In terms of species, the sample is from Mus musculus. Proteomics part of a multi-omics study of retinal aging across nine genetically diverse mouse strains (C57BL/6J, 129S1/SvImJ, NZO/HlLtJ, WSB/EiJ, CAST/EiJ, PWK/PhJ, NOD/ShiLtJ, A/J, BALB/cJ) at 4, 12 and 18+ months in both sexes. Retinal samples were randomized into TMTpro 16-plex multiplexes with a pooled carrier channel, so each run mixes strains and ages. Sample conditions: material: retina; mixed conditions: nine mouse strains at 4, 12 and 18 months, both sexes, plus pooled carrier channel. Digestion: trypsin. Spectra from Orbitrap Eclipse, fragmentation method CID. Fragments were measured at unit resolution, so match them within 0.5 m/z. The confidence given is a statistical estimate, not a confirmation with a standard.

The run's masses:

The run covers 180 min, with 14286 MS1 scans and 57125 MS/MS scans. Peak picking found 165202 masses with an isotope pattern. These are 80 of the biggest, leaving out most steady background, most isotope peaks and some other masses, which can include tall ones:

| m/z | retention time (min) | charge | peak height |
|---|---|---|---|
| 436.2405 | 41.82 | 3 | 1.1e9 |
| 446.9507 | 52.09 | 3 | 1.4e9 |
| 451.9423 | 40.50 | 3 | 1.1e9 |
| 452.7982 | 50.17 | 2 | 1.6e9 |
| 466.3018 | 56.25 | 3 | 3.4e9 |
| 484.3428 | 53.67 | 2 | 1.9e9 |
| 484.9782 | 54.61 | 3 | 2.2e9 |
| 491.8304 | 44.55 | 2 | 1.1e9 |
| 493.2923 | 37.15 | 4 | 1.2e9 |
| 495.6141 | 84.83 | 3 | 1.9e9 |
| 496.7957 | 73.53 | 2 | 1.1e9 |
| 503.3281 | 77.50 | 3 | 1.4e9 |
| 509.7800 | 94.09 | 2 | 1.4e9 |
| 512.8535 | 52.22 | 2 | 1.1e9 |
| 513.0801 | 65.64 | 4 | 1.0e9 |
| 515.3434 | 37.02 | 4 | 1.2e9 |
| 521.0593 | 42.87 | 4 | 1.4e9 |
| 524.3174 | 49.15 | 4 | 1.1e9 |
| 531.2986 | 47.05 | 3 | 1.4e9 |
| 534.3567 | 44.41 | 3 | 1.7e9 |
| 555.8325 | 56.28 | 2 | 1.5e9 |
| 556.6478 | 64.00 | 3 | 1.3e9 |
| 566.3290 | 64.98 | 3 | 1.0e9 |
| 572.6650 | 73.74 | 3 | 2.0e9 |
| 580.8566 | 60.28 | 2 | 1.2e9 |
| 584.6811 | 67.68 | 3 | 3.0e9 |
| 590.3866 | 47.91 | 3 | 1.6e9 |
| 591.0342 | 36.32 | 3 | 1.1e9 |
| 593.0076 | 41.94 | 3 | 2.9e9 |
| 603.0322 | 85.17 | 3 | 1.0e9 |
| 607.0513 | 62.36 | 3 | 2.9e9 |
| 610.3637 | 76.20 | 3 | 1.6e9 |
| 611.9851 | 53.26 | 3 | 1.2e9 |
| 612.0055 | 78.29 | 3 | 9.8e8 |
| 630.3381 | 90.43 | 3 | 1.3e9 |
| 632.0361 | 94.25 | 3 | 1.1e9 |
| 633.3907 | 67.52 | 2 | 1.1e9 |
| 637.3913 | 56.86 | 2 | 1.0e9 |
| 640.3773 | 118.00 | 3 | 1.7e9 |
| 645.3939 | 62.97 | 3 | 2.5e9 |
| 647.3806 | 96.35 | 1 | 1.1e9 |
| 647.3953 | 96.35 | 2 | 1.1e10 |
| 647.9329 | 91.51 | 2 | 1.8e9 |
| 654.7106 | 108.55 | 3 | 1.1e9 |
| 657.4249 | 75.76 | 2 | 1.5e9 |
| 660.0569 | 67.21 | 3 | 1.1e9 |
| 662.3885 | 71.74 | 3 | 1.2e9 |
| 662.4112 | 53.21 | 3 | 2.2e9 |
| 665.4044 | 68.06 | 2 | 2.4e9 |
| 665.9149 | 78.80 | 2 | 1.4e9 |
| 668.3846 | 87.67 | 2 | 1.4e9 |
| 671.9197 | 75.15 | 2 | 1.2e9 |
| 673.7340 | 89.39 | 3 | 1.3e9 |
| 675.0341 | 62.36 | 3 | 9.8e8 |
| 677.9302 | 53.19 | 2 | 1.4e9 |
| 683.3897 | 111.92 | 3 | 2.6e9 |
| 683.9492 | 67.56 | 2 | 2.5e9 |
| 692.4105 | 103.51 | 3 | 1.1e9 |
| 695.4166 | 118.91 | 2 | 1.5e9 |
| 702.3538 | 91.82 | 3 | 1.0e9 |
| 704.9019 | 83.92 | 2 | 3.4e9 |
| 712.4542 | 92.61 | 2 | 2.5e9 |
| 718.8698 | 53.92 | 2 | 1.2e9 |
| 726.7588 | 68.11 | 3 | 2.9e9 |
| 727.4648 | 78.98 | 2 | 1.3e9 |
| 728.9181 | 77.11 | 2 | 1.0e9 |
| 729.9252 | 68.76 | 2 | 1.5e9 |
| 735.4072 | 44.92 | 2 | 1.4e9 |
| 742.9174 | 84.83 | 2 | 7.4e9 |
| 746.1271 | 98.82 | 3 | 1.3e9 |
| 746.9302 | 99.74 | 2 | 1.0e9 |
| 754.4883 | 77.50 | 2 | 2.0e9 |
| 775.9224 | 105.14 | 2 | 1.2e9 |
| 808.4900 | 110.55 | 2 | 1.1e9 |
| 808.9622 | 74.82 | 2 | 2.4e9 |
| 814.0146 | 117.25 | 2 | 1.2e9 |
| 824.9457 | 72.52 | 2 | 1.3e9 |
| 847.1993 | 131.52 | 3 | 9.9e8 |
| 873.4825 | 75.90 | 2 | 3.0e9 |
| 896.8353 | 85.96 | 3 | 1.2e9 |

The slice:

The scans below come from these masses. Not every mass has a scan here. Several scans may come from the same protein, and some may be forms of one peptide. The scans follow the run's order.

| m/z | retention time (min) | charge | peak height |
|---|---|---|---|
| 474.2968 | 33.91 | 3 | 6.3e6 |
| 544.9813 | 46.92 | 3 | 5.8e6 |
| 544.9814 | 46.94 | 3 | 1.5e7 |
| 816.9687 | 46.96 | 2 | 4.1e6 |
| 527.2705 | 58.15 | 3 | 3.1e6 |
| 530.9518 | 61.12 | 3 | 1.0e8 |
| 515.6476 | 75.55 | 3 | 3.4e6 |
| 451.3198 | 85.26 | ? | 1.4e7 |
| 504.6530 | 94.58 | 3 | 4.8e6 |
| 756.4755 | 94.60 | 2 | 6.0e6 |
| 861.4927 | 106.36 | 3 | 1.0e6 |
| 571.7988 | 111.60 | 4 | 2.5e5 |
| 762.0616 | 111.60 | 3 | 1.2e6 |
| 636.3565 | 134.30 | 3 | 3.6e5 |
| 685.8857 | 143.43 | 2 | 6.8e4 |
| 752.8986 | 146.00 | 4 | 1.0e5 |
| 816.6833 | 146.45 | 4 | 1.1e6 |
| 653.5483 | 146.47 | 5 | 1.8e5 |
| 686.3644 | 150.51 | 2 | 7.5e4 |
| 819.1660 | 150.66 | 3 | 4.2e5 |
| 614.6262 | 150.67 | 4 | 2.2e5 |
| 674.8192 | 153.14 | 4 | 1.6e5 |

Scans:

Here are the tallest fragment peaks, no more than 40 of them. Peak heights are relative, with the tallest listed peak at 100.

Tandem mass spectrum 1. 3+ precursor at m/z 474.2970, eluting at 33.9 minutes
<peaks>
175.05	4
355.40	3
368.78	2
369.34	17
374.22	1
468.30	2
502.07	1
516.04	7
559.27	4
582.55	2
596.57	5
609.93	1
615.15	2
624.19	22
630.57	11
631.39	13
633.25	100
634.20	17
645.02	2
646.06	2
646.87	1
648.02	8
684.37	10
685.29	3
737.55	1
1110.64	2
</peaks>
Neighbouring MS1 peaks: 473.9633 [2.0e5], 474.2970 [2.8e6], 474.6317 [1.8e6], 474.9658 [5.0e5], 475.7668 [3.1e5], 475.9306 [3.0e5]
Candidates:
#1 [TMTpro]-K[TMTpro]PPVSER, probability 0.95
Protein: Protein unc-119 homolog A (Unc119, Q9Z2R6)
Explained peaks: 624.19 -> b6++, 369.34 -> b1++, 684.37 -> y6, 516.04 -> b4++, 175.05 -> y1, 559.27 -> b5++, 685.29 -> y6 iso1, 468.30 -> precursor-H2O+++, 615.15 -> b6-H2O++, 737.55 -> b1

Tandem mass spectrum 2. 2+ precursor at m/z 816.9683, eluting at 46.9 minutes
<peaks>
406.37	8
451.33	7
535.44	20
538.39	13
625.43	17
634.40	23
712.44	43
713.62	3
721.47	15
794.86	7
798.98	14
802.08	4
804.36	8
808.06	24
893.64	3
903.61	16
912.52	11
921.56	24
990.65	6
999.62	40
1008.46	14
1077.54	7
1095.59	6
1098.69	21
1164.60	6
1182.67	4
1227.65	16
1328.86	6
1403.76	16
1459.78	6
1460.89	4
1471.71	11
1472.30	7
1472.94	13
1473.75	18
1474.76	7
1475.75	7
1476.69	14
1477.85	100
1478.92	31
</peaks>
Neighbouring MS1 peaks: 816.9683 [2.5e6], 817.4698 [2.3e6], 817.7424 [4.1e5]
Candidates:
#1 [TMTpro]-TEVSTVSSSK[TMTpro], probability 0.99
Protein: Short-wave-sensitive opsin 1 (Opn1sw, P51491)
Explained peaks: 712.44 -> y4, 999.62 -> y7, 921.56 -> b6, 808.06 -> precursor-H2O++, 634.40 -> b3, 1098.69 -> y8, 535.44 -> b2, 625.43 -> y3, 903.61 -> b6-H2O, 1227.65 -> y9, 721.47 -> b4, 1008.46 -> b7, 538.39 -> y2, 912.52 -> y6, 804.36 -> b5-H2O, 1077.54 -> b8-H2O, 451.33 -> y1, 990.65 -> b7-H2O, 1164.60 -> b9-H2O, 1095.59 -> b8, 1182.67 -> b9, 713.62 -> y4 iso1, 893.64 -> a6

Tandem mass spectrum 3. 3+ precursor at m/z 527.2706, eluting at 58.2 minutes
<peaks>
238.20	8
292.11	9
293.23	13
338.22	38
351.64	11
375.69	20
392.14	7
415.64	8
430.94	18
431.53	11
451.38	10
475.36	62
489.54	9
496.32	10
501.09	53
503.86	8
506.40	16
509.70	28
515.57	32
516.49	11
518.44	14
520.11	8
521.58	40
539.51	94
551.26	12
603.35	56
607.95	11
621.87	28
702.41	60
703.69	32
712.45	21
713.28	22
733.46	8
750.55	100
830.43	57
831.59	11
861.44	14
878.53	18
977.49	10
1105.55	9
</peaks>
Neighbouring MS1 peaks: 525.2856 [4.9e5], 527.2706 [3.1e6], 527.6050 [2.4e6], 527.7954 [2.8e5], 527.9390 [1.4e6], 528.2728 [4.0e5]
Candidates:
#1 [TMTpro]-SFYQFQHYR, probability 0.99
Protein: Exosome RNA helicase MTR4 (Mtrex, Q9CZU3)
Explained peaks: 750.55 -> y5, 539.51 -> b2, 475.36 -> y3, 702.41 -> b3, 830.43 -> b4, 603.35 -> y4, 338.22 -> y2, 703.69 -> b8++, 621.87 -> b7++, 375.69 -> y5++, 878.53 -> y6, 861.44 -> y6-NH3, 831.59 -> b4 iso1, 977.49 -> b5, 489.54 -> b5++, 1105.55 -> b6, 238.20 -> y3++, 733.46 -> y5-NH3, 392.14 -> b1

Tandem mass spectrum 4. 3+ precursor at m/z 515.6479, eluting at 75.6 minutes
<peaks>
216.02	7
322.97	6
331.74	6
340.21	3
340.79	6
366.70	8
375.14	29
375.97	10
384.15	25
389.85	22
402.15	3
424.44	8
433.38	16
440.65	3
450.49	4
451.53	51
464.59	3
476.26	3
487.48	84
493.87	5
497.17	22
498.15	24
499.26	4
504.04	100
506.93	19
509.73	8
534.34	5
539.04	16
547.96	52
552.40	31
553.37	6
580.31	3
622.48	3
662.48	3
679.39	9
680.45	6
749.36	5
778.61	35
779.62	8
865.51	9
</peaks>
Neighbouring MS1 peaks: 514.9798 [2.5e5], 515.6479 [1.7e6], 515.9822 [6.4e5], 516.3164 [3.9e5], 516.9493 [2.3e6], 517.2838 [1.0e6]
Candidates:
#1 [TMTpro]-LGFGVSQTK[TMTpro], probability 0.99
Protein: N-acetylneuraminate lyase (Npl, Q9DCJ9)
Explained peaks: 547.96 -> b8++, 451.53 -> y1, 778.61 -> b5, 552.40 -> y2, 384.15 -> y4++, 389.85 -> b5++, 497.17 -> b7++, 433.38 -> b6++ or y1-H2O, 539.04 -> b8-H2O++, 679.39 -> b4, 865.51 -> b6, 779.62 -> b5 iso1, 424.44 -> b6-H2O++, 553.37 -> y2 iso1, 534.34 -> y2-H2O, 662.48 -> y3-H2O, 622.48 -> b3, 340.21 -> b4++

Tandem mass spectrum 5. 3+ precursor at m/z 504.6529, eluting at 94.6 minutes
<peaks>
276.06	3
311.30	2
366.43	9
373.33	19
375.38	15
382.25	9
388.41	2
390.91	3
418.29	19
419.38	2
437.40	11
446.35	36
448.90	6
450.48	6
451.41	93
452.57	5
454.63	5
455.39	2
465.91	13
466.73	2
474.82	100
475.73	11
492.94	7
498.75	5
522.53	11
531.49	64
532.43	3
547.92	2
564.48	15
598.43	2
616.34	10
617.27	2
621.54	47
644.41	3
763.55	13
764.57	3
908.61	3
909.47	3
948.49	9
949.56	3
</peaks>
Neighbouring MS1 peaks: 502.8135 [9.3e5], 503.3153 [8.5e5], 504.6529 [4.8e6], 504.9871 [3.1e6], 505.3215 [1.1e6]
Candidates:
#1 [TMTpro]-IPTFQGLK[TMTpro], probability 0.99
Protein: N-acetylneuraminate lyase (Npl, Q9DCJ9)
Explained peaks: 474.82 -> b6++, 451.41 -> y1, 531.49 -> b7++, 621.54 -> y3, 446.35 -> b5++, 418.29 -> b1, 373.33 -> b4-H2O++, 375.38 -> y4++, 564.48 -> y2, 465.91 -> b6-H2O++, 763.55 -> b4, 437.40 -> b5-H2O++, 522.53 -> b7-H2O++, 616.34 -> b3, 382.25 -> b4++, 948.49 -> b6, 448.90 -> y5++, 452.57 -> y1 iso1, 764.57 -> b4 iso1, 949.56 -> b6 iso1, 598.43 -> b3-H2O, 311.30 -> y3++, 547.92 -> y7++, 617.27 -> b3 iso1, 419.38 -> b1 iso1

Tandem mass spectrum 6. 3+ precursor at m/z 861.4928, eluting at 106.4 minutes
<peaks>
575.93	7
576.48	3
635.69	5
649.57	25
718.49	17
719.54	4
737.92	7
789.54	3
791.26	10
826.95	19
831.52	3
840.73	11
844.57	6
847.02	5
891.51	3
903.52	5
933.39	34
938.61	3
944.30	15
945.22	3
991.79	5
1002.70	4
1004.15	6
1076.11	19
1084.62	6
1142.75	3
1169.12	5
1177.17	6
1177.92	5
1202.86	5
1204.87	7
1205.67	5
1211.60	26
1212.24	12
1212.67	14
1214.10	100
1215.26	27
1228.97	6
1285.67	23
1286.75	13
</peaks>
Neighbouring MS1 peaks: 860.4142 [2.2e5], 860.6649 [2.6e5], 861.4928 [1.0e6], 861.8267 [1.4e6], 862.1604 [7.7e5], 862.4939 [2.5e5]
Candidates:
#1 [TMTpro]-QGLDK[TMTpro]FPGEVTLLC[Carbamidomethyl]GIAR, probability 0.90
Protein: Tetratricopeptide repeat protein 8 (Ttc8, Q8VD72)
Explained peaks: 933.39 -> y14++, 649.57 -> b6++, 1285.67 -> y12, 718.49 -> b4, 1286.75 -> y12 iso1, 840.73 -> b10++, 791.26 -> b9++, 575.93 -> b5++, 1204.87 -> b17++, 1004.15 -> b13++, 1169.12 -> b16++, 903.52 -> y8, 719.54 -> b4 iso1, 1002.70 -> y9

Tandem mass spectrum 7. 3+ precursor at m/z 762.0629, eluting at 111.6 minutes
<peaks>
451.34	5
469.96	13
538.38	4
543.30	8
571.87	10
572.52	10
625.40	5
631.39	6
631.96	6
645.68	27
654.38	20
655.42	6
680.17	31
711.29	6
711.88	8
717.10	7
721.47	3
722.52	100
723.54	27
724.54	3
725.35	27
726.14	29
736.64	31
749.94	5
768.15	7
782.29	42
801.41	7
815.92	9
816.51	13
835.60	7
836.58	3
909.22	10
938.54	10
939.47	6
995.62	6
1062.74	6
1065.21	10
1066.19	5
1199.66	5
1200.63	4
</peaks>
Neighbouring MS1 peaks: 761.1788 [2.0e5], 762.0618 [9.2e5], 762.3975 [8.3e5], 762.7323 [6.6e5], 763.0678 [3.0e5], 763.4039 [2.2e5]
Candidates:
#1 [TMTpro]-SFDFHFGFC[Carbamidomethyl]IPSSK[TMTpro], probability 0.99
Protein: Protein unc-119 homolog A (Unc119, Q9Z2R6)
Explained peaks: 722.52 -> y4, 782.29 -> b10++, 725.35 -> b9++, 723.54 -> y4 iso1, 645.68 -> b8++, 654.38 -> b3, 469.96 -> b5++, 938.54 -> b5, 571.87 -> b7++ or y7++, 815.92 -> y11++, 543.30 -> b6++, 835.60 -> y5, 801.41 -> b4, 655.42 -> b3 iso1, 995.62 -> y6, 939.47 -> b5 iso1, 1199.66 -> y8, 625.40 -> y3, 451.34 -> y1, 538.38 -> y2, 1200.63 -> y8 iso1, 836.58 -> y5 iso1

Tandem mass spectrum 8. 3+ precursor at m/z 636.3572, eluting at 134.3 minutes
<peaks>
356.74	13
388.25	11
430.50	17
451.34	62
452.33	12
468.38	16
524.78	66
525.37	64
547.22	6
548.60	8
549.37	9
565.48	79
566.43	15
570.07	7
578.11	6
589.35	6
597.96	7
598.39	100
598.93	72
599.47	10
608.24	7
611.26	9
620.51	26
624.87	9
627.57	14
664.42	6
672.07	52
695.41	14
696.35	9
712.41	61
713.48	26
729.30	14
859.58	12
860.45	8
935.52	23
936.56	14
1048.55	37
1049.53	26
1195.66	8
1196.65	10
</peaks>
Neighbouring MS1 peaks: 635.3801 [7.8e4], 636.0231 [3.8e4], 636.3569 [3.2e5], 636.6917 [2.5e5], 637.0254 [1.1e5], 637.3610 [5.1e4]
Candidates:
#1 [TMTpro]-SIWDELFFNK[TMTpro], probability 0.99
Protein: Long-chain-fatty-acid--CoA ligase 6 (Acsl6, Q91WC3)
Explained peaks: 598.39 -> b7++, 565.48 -> y2, 524.78 -> b6++, 451.34 -> y1, 712.41 -> y3, 672.07 -> b8++, 1048.55 -> b6, 1049.53 -> b6 iso1, 713.48 -> y3 iso1, 935.52 -> b5, 430.50 -> y4++, 468.38 -> b5++, 566.43 -> y2 iso1, 695.41 -> y3-NH3, 936.56 -> b5 iso1, 729.30 -> b9++, 356.74 -> y3++, 859.58 -> y4, 452.33 -> y1 iso1, 1195.66 -> b7, 860.45 -> y4 iso1, 589.35 -> b7-H2O++

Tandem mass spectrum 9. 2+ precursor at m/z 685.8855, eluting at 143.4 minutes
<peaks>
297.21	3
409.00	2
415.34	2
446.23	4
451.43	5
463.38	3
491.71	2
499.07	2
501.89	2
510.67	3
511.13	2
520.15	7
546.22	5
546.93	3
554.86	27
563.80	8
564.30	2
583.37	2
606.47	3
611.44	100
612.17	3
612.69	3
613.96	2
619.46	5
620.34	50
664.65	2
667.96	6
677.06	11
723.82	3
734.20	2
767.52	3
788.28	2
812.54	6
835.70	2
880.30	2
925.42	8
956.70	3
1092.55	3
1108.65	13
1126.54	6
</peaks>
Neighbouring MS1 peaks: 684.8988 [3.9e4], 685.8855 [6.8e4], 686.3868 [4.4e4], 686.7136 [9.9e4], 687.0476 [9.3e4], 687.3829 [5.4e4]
Candidates:
#1 [TMTpro]-FSSWIGGSIL, probability 0.85
Protein: Actin-like protein 6A (Actl6a, Q9Z2N8)
Explained peaks: 1108.65 -> b8-H2O, 677.06 -> precursor-H2O++, 925.42 -> b5, 1126.54 -> b8, 812.54 -> b4, 446.23 -> y5

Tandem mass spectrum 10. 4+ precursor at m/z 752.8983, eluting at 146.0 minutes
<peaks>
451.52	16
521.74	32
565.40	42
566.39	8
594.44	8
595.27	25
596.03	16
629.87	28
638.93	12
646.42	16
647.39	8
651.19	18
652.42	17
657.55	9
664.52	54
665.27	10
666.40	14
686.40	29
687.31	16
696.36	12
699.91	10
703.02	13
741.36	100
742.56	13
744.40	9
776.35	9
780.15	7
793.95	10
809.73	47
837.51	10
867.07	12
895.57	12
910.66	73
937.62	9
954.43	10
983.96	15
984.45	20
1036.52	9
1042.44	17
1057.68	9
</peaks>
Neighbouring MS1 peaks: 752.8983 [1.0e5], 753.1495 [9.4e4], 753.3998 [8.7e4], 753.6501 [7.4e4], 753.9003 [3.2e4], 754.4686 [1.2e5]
Candidates:
#1 [TMTpro]-SSMMPGFFSDVNPLSAVSSVVNK[TMTpro], probability 0.99
Protein: Protein piccolo (Pclo, Q9QYX7)
Explained peaks: 741.36 -> b4, 910.66 -> y15++, 664.52 -> y3, 809.73 -> y13++, 565.40 -> y2, 984.45 -> y16++, 1042.44 -> b7, 646.42 -> y3-H2O, 451.52 -> y1, 703.02 -> y11++, 895.57 -> b6, 867.07 -> y14++, 793.95 -> b12-H2O++, 1036.52 -> b17++ or y7, 937.62 -> y6, 1057.68 -> y17++, 566.39 -> y2 iso1

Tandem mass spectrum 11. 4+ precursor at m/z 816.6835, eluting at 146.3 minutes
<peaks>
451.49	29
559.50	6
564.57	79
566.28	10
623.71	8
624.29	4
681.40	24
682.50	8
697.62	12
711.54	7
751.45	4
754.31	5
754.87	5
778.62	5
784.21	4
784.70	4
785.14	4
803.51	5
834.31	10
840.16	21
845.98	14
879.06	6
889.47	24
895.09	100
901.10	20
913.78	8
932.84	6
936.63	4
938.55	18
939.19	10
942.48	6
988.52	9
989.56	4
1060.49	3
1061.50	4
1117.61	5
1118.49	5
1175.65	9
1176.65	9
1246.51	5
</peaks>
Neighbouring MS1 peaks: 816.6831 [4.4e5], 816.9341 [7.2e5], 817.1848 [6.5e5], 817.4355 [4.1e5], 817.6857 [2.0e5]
Candidates:
#1 [TMTpro]-NFDPPIEEFNDPYQQLVTTFIK[TMTpro], probability 0.99
Protein: Prenylcysteine oxidase 1 (Pcyox1, Q9CQF9)
Explained peaks: 564.57 -> y2, 451.49 -> y1, 681.40 -> b3, 697.62 -> b9++, 566.28 -> b2, 988.52 -> b6, 913.78 -> y5, 682.50 -> b3 iso1, 711.54 -> y3, 879.06 -> y12++, 778.62 -> b4, 989.56 -> b6 iso1

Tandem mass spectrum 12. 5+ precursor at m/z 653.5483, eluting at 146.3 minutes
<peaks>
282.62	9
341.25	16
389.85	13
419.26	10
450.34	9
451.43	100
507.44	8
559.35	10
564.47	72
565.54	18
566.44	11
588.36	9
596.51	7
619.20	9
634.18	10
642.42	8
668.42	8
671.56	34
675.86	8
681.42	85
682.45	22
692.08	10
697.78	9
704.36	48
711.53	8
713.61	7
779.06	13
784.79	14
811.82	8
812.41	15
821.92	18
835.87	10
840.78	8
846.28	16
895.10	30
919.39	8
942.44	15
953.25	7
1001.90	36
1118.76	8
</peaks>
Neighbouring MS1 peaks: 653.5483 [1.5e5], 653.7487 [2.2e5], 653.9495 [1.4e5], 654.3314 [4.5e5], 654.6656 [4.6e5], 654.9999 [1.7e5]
The same neutral mass as scan 11, in a different charge state and at about the same time. Shared peaks include that scan's b3, y1, y2 and y3.
Candidates:
#1 [TMTpro]-NFDPPIEEFNDPYQQLVTTFIK[TMTpro], probability 0.90
Protein: Prenylcysteine oxidase 1 (Pcyox1, Q9CQF9)
Explained peaks: 451.43 -> y1, 681.42 -> b3, 564.47 -> y2, 682.45 -> b3 iso1, 565.54 -> y2 iso1, 821.92 -> y11++, 341.25 -> b3++, 942.44 -> b13++, 389.85 -> b4++, 419.26 -> b1, 811.82 -> b11++, 711.53 -> y3

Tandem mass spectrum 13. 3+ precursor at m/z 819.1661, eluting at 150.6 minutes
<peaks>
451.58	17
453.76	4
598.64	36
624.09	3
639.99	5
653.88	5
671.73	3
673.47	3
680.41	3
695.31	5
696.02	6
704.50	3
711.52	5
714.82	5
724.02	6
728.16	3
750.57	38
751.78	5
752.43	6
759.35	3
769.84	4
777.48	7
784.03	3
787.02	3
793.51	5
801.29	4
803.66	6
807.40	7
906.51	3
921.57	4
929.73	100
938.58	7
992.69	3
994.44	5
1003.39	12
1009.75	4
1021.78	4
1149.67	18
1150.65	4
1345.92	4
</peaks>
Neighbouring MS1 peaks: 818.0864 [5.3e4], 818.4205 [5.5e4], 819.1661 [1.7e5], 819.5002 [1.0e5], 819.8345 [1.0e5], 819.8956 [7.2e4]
Candidates:
#1 [TMTpro]-VYIILDQPVTALNLFK[TMTpro], probability 0.99
Protein: Tetratricopeptide repeat protein 8 (Ttc8, Q8VD72)
Explained peaks: 929.73 -> b14++, 750.57 -> b11-H2O++, 598.64 -> y2, 1149.67 -> b7, 451.58 -> y1, 1003.39 -> b15++, 938.58 -> y5, 724.02 -> b10++, 653.88 -> y9++, 711.52 -> y3, 793.51 -> b4, 1345.92 -> b9, 921.57 -> y5-NH3, 1150.65 -> b7 iso1, 1009.75 -> y6, 1021.78 -> b6, 992.69 -> y6-NH3, 906.51 -> b5, 680.41 -> b3, 673.47 -> b9++, 624.09 -> b8++

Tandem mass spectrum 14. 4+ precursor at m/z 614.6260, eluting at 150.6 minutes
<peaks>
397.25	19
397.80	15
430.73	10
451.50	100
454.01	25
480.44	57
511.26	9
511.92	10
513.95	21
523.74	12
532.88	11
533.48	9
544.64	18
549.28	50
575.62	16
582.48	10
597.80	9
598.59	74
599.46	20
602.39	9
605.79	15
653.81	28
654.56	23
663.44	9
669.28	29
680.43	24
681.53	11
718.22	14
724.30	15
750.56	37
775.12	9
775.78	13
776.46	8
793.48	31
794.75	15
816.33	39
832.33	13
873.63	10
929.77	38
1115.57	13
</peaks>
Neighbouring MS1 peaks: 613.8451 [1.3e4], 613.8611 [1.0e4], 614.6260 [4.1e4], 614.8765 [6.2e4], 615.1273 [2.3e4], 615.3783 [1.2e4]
Same neutral mass as scan 13, in a different charge state and at about the same time. Shared peaks include scan 13's b3, b4, b10++, b14++, y1 and y2.
Candidates:
#1 [TMTpro]-VYIILDQPVTALNLFK[TMTpro], probability 0.99
Protein: Tetratricopeptide repeat protein 8 (Ttc8, Q8VD72)
Explained peaks: 451.50 -> y1, 598.59 -> y2, 816.33 -> b12++, 929.77 -> b14++, 750.56 -> b11-H2O++, 793.48 -> b4, 680.43 -> b3, 599.46 -> y2 iso1, 605.79 -> y8++, 724.30 -> b10++, 718.22 -> y10++, 775.78 -> y11++, 832.33 -> y12++, 681.53 -> b3 iso1

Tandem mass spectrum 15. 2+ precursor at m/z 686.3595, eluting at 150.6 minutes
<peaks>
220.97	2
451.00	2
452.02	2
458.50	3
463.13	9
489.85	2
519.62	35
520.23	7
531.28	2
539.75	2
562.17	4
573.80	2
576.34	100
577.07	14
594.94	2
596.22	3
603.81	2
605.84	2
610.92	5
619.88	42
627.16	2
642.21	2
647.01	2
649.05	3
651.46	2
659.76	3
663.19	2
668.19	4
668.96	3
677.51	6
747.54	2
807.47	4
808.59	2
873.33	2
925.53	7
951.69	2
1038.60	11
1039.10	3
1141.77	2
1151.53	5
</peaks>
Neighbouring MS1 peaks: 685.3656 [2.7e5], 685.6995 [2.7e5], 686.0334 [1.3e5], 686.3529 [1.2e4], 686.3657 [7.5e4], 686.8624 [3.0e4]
Candidates:
#1 [TMTpro]-FNPFDLISD, probability 0.90
Protein: Protein piccolo (Pclo, Q9QYX7)
Explained peaks: 1038.60 -> b6, 925.53 -> b5, 677.51 -> precursor-H2O++, 1151.53 -> b7, 562.17 -> y5, 452.02 -> b1, 220.97 -> y2

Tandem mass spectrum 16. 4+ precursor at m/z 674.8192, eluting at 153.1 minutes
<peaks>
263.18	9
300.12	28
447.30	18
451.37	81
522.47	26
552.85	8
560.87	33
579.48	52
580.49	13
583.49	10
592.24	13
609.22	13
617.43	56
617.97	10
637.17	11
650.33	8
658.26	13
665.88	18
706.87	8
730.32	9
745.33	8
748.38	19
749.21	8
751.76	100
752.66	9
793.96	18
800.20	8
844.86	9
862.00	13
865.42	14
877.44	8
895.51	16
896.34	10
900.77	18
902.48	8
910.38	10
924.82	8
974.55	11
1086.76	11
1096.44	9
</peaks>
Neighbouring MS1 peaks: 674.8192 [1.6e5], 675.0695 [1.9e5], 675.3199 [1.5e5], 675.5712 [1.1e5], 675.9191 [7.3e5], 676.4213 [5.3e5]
Candidates:
#1 [Acetyl]-ADAFGDELFSVFEDDSTSAAGAK[TMTpro], probability 0.90
Protein: Exosome RNA helicase MTR4 (Mtrex, Q9CZU3)
Explained peaks: 751.76 -> y12++, 451.37 -> y1, 579.48 -> y3, 300.12 -> b3, 522.47 -> y2, 748.38 -> b7, 447.30 -> b4, 580.49 -> y3 iso1, 730.32 -> b7-H2O, 844.86 -> y14++, 749.21 -> b7 iso1, 650.33 -> y4

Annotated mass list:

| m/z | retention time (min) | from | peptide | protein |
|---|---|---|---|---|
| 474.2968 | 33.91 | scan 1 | [TMTpro]-K[TMTpro]PPVSER | Unc119 |
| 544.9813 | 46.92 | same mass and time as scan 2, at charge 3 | [TMTpro]-TEVSTVSSSK[TMTpro] | Opn1sw |
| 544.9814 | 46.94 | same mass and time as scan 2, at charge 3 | [TMTpro]-TEVSTVSSSK[TMTpro] | Opn1sw |
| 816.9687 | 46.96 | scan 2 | [TMTpro]-TEVSTVSSSK[TMTpro] | Opn1sw |
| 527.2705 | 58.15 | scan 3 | [TMTpro]-SFYQFQHYR | Mtrex |
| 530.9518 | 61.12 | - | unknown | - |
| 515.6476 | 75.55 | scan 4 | [TMTpro]-LGFGVSQTK[TMTpro] | Npl |
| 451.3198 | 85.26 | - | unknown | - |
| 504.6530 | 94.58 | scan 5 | [TMTpro]-IPTFQGLK[TMTpro] | Npl |
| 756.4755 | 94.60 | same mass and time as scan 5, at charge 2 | [TMTpro]-IPTFQGLK[TMTpro] | Npl |
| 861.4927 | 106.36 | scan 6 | [TMTpro]-QGLDK[TMTpro]FPGEVTLLC[Carbamidomethyl]GIAR | Ttc8 |
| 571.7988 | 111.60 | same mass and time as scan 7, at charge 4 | [TMTpro]-SFDFHFGFC[Carbamidomethyl]IPSSK[TMTpro] | Unc119 |
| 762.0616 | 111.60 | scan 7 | [TMTpro]-SFDFHFGFC[Carbamidomethyl]IPSSK[TMTpro] | Unc119 |
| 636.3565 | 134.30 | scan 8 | [TMTpro]-SIWDELFFNK[TMTpro] | Acsl6 |
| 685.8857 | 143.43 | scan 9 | [TMTpro]-FSSWIGGSIL | Actl6a |
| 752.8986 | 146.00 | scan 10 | [TMTpro]-SSMMPGFFSDVNPLSAVSSVVNK[TMTpro] | Pclo |
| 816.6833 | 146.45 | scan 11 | [TMTpro]-NFDPPIEEFNDPYQQLVTTFIK[TMTpro] | Pcyox1 |
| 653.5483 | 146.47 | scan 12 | [TMTpro]-NFDPPIEEFNDPYQQLVTTFIK[TMTpro] | Pcyox1 |
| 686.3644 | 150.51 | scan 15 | [TMTpro]-FNPFDLISD | Pclo |
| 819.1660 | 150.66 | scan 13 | [TMTpro]-VYIILDQPVTALNLFK[TMTpro] | Ttc8 |
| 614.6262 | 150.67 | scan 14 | [TMTpro]-VYIILDQPVTALNLFK[TMTpro] | Ttc8 |
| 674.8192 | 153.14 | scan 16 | [Acetyl]-ADAFGDELFSVFEDDSTSAAGAK[TMTpro] | Mtrex |

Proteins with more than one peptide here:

- Scans 1 and 7: 2 peptides of Protein unc-119 homolog A (Unc119, Q9Z2R6). These scans cover residues 107-113 and 174-187 of its 240 residues.
- Scans 3 and 16: 2 peptides of Exosome RNA helicase MTR4 (Mtrex, Q9CZU3). These scans cover residues 2-24 and 586-594 of its 1040 residues.
- Scans 4 and 5: 2 peptides of N-acetylneuraminate lyase (Npl, Q9DCJ9). These scans cover residues 166-173 and 259-267 of its 320 residues.
- Scans 6, 13 and 14: 2 peptides of Tetratricopeptide repeat protein 8 (Ttc8, Q8VD72). These scans cover residues 267-300 of its 515 residues.
- Scans 10 and 15: 2 peptides of Protein piccolo (Pclo, Q9QYX7). These scans cover residues 147-178 of its 5068 residues.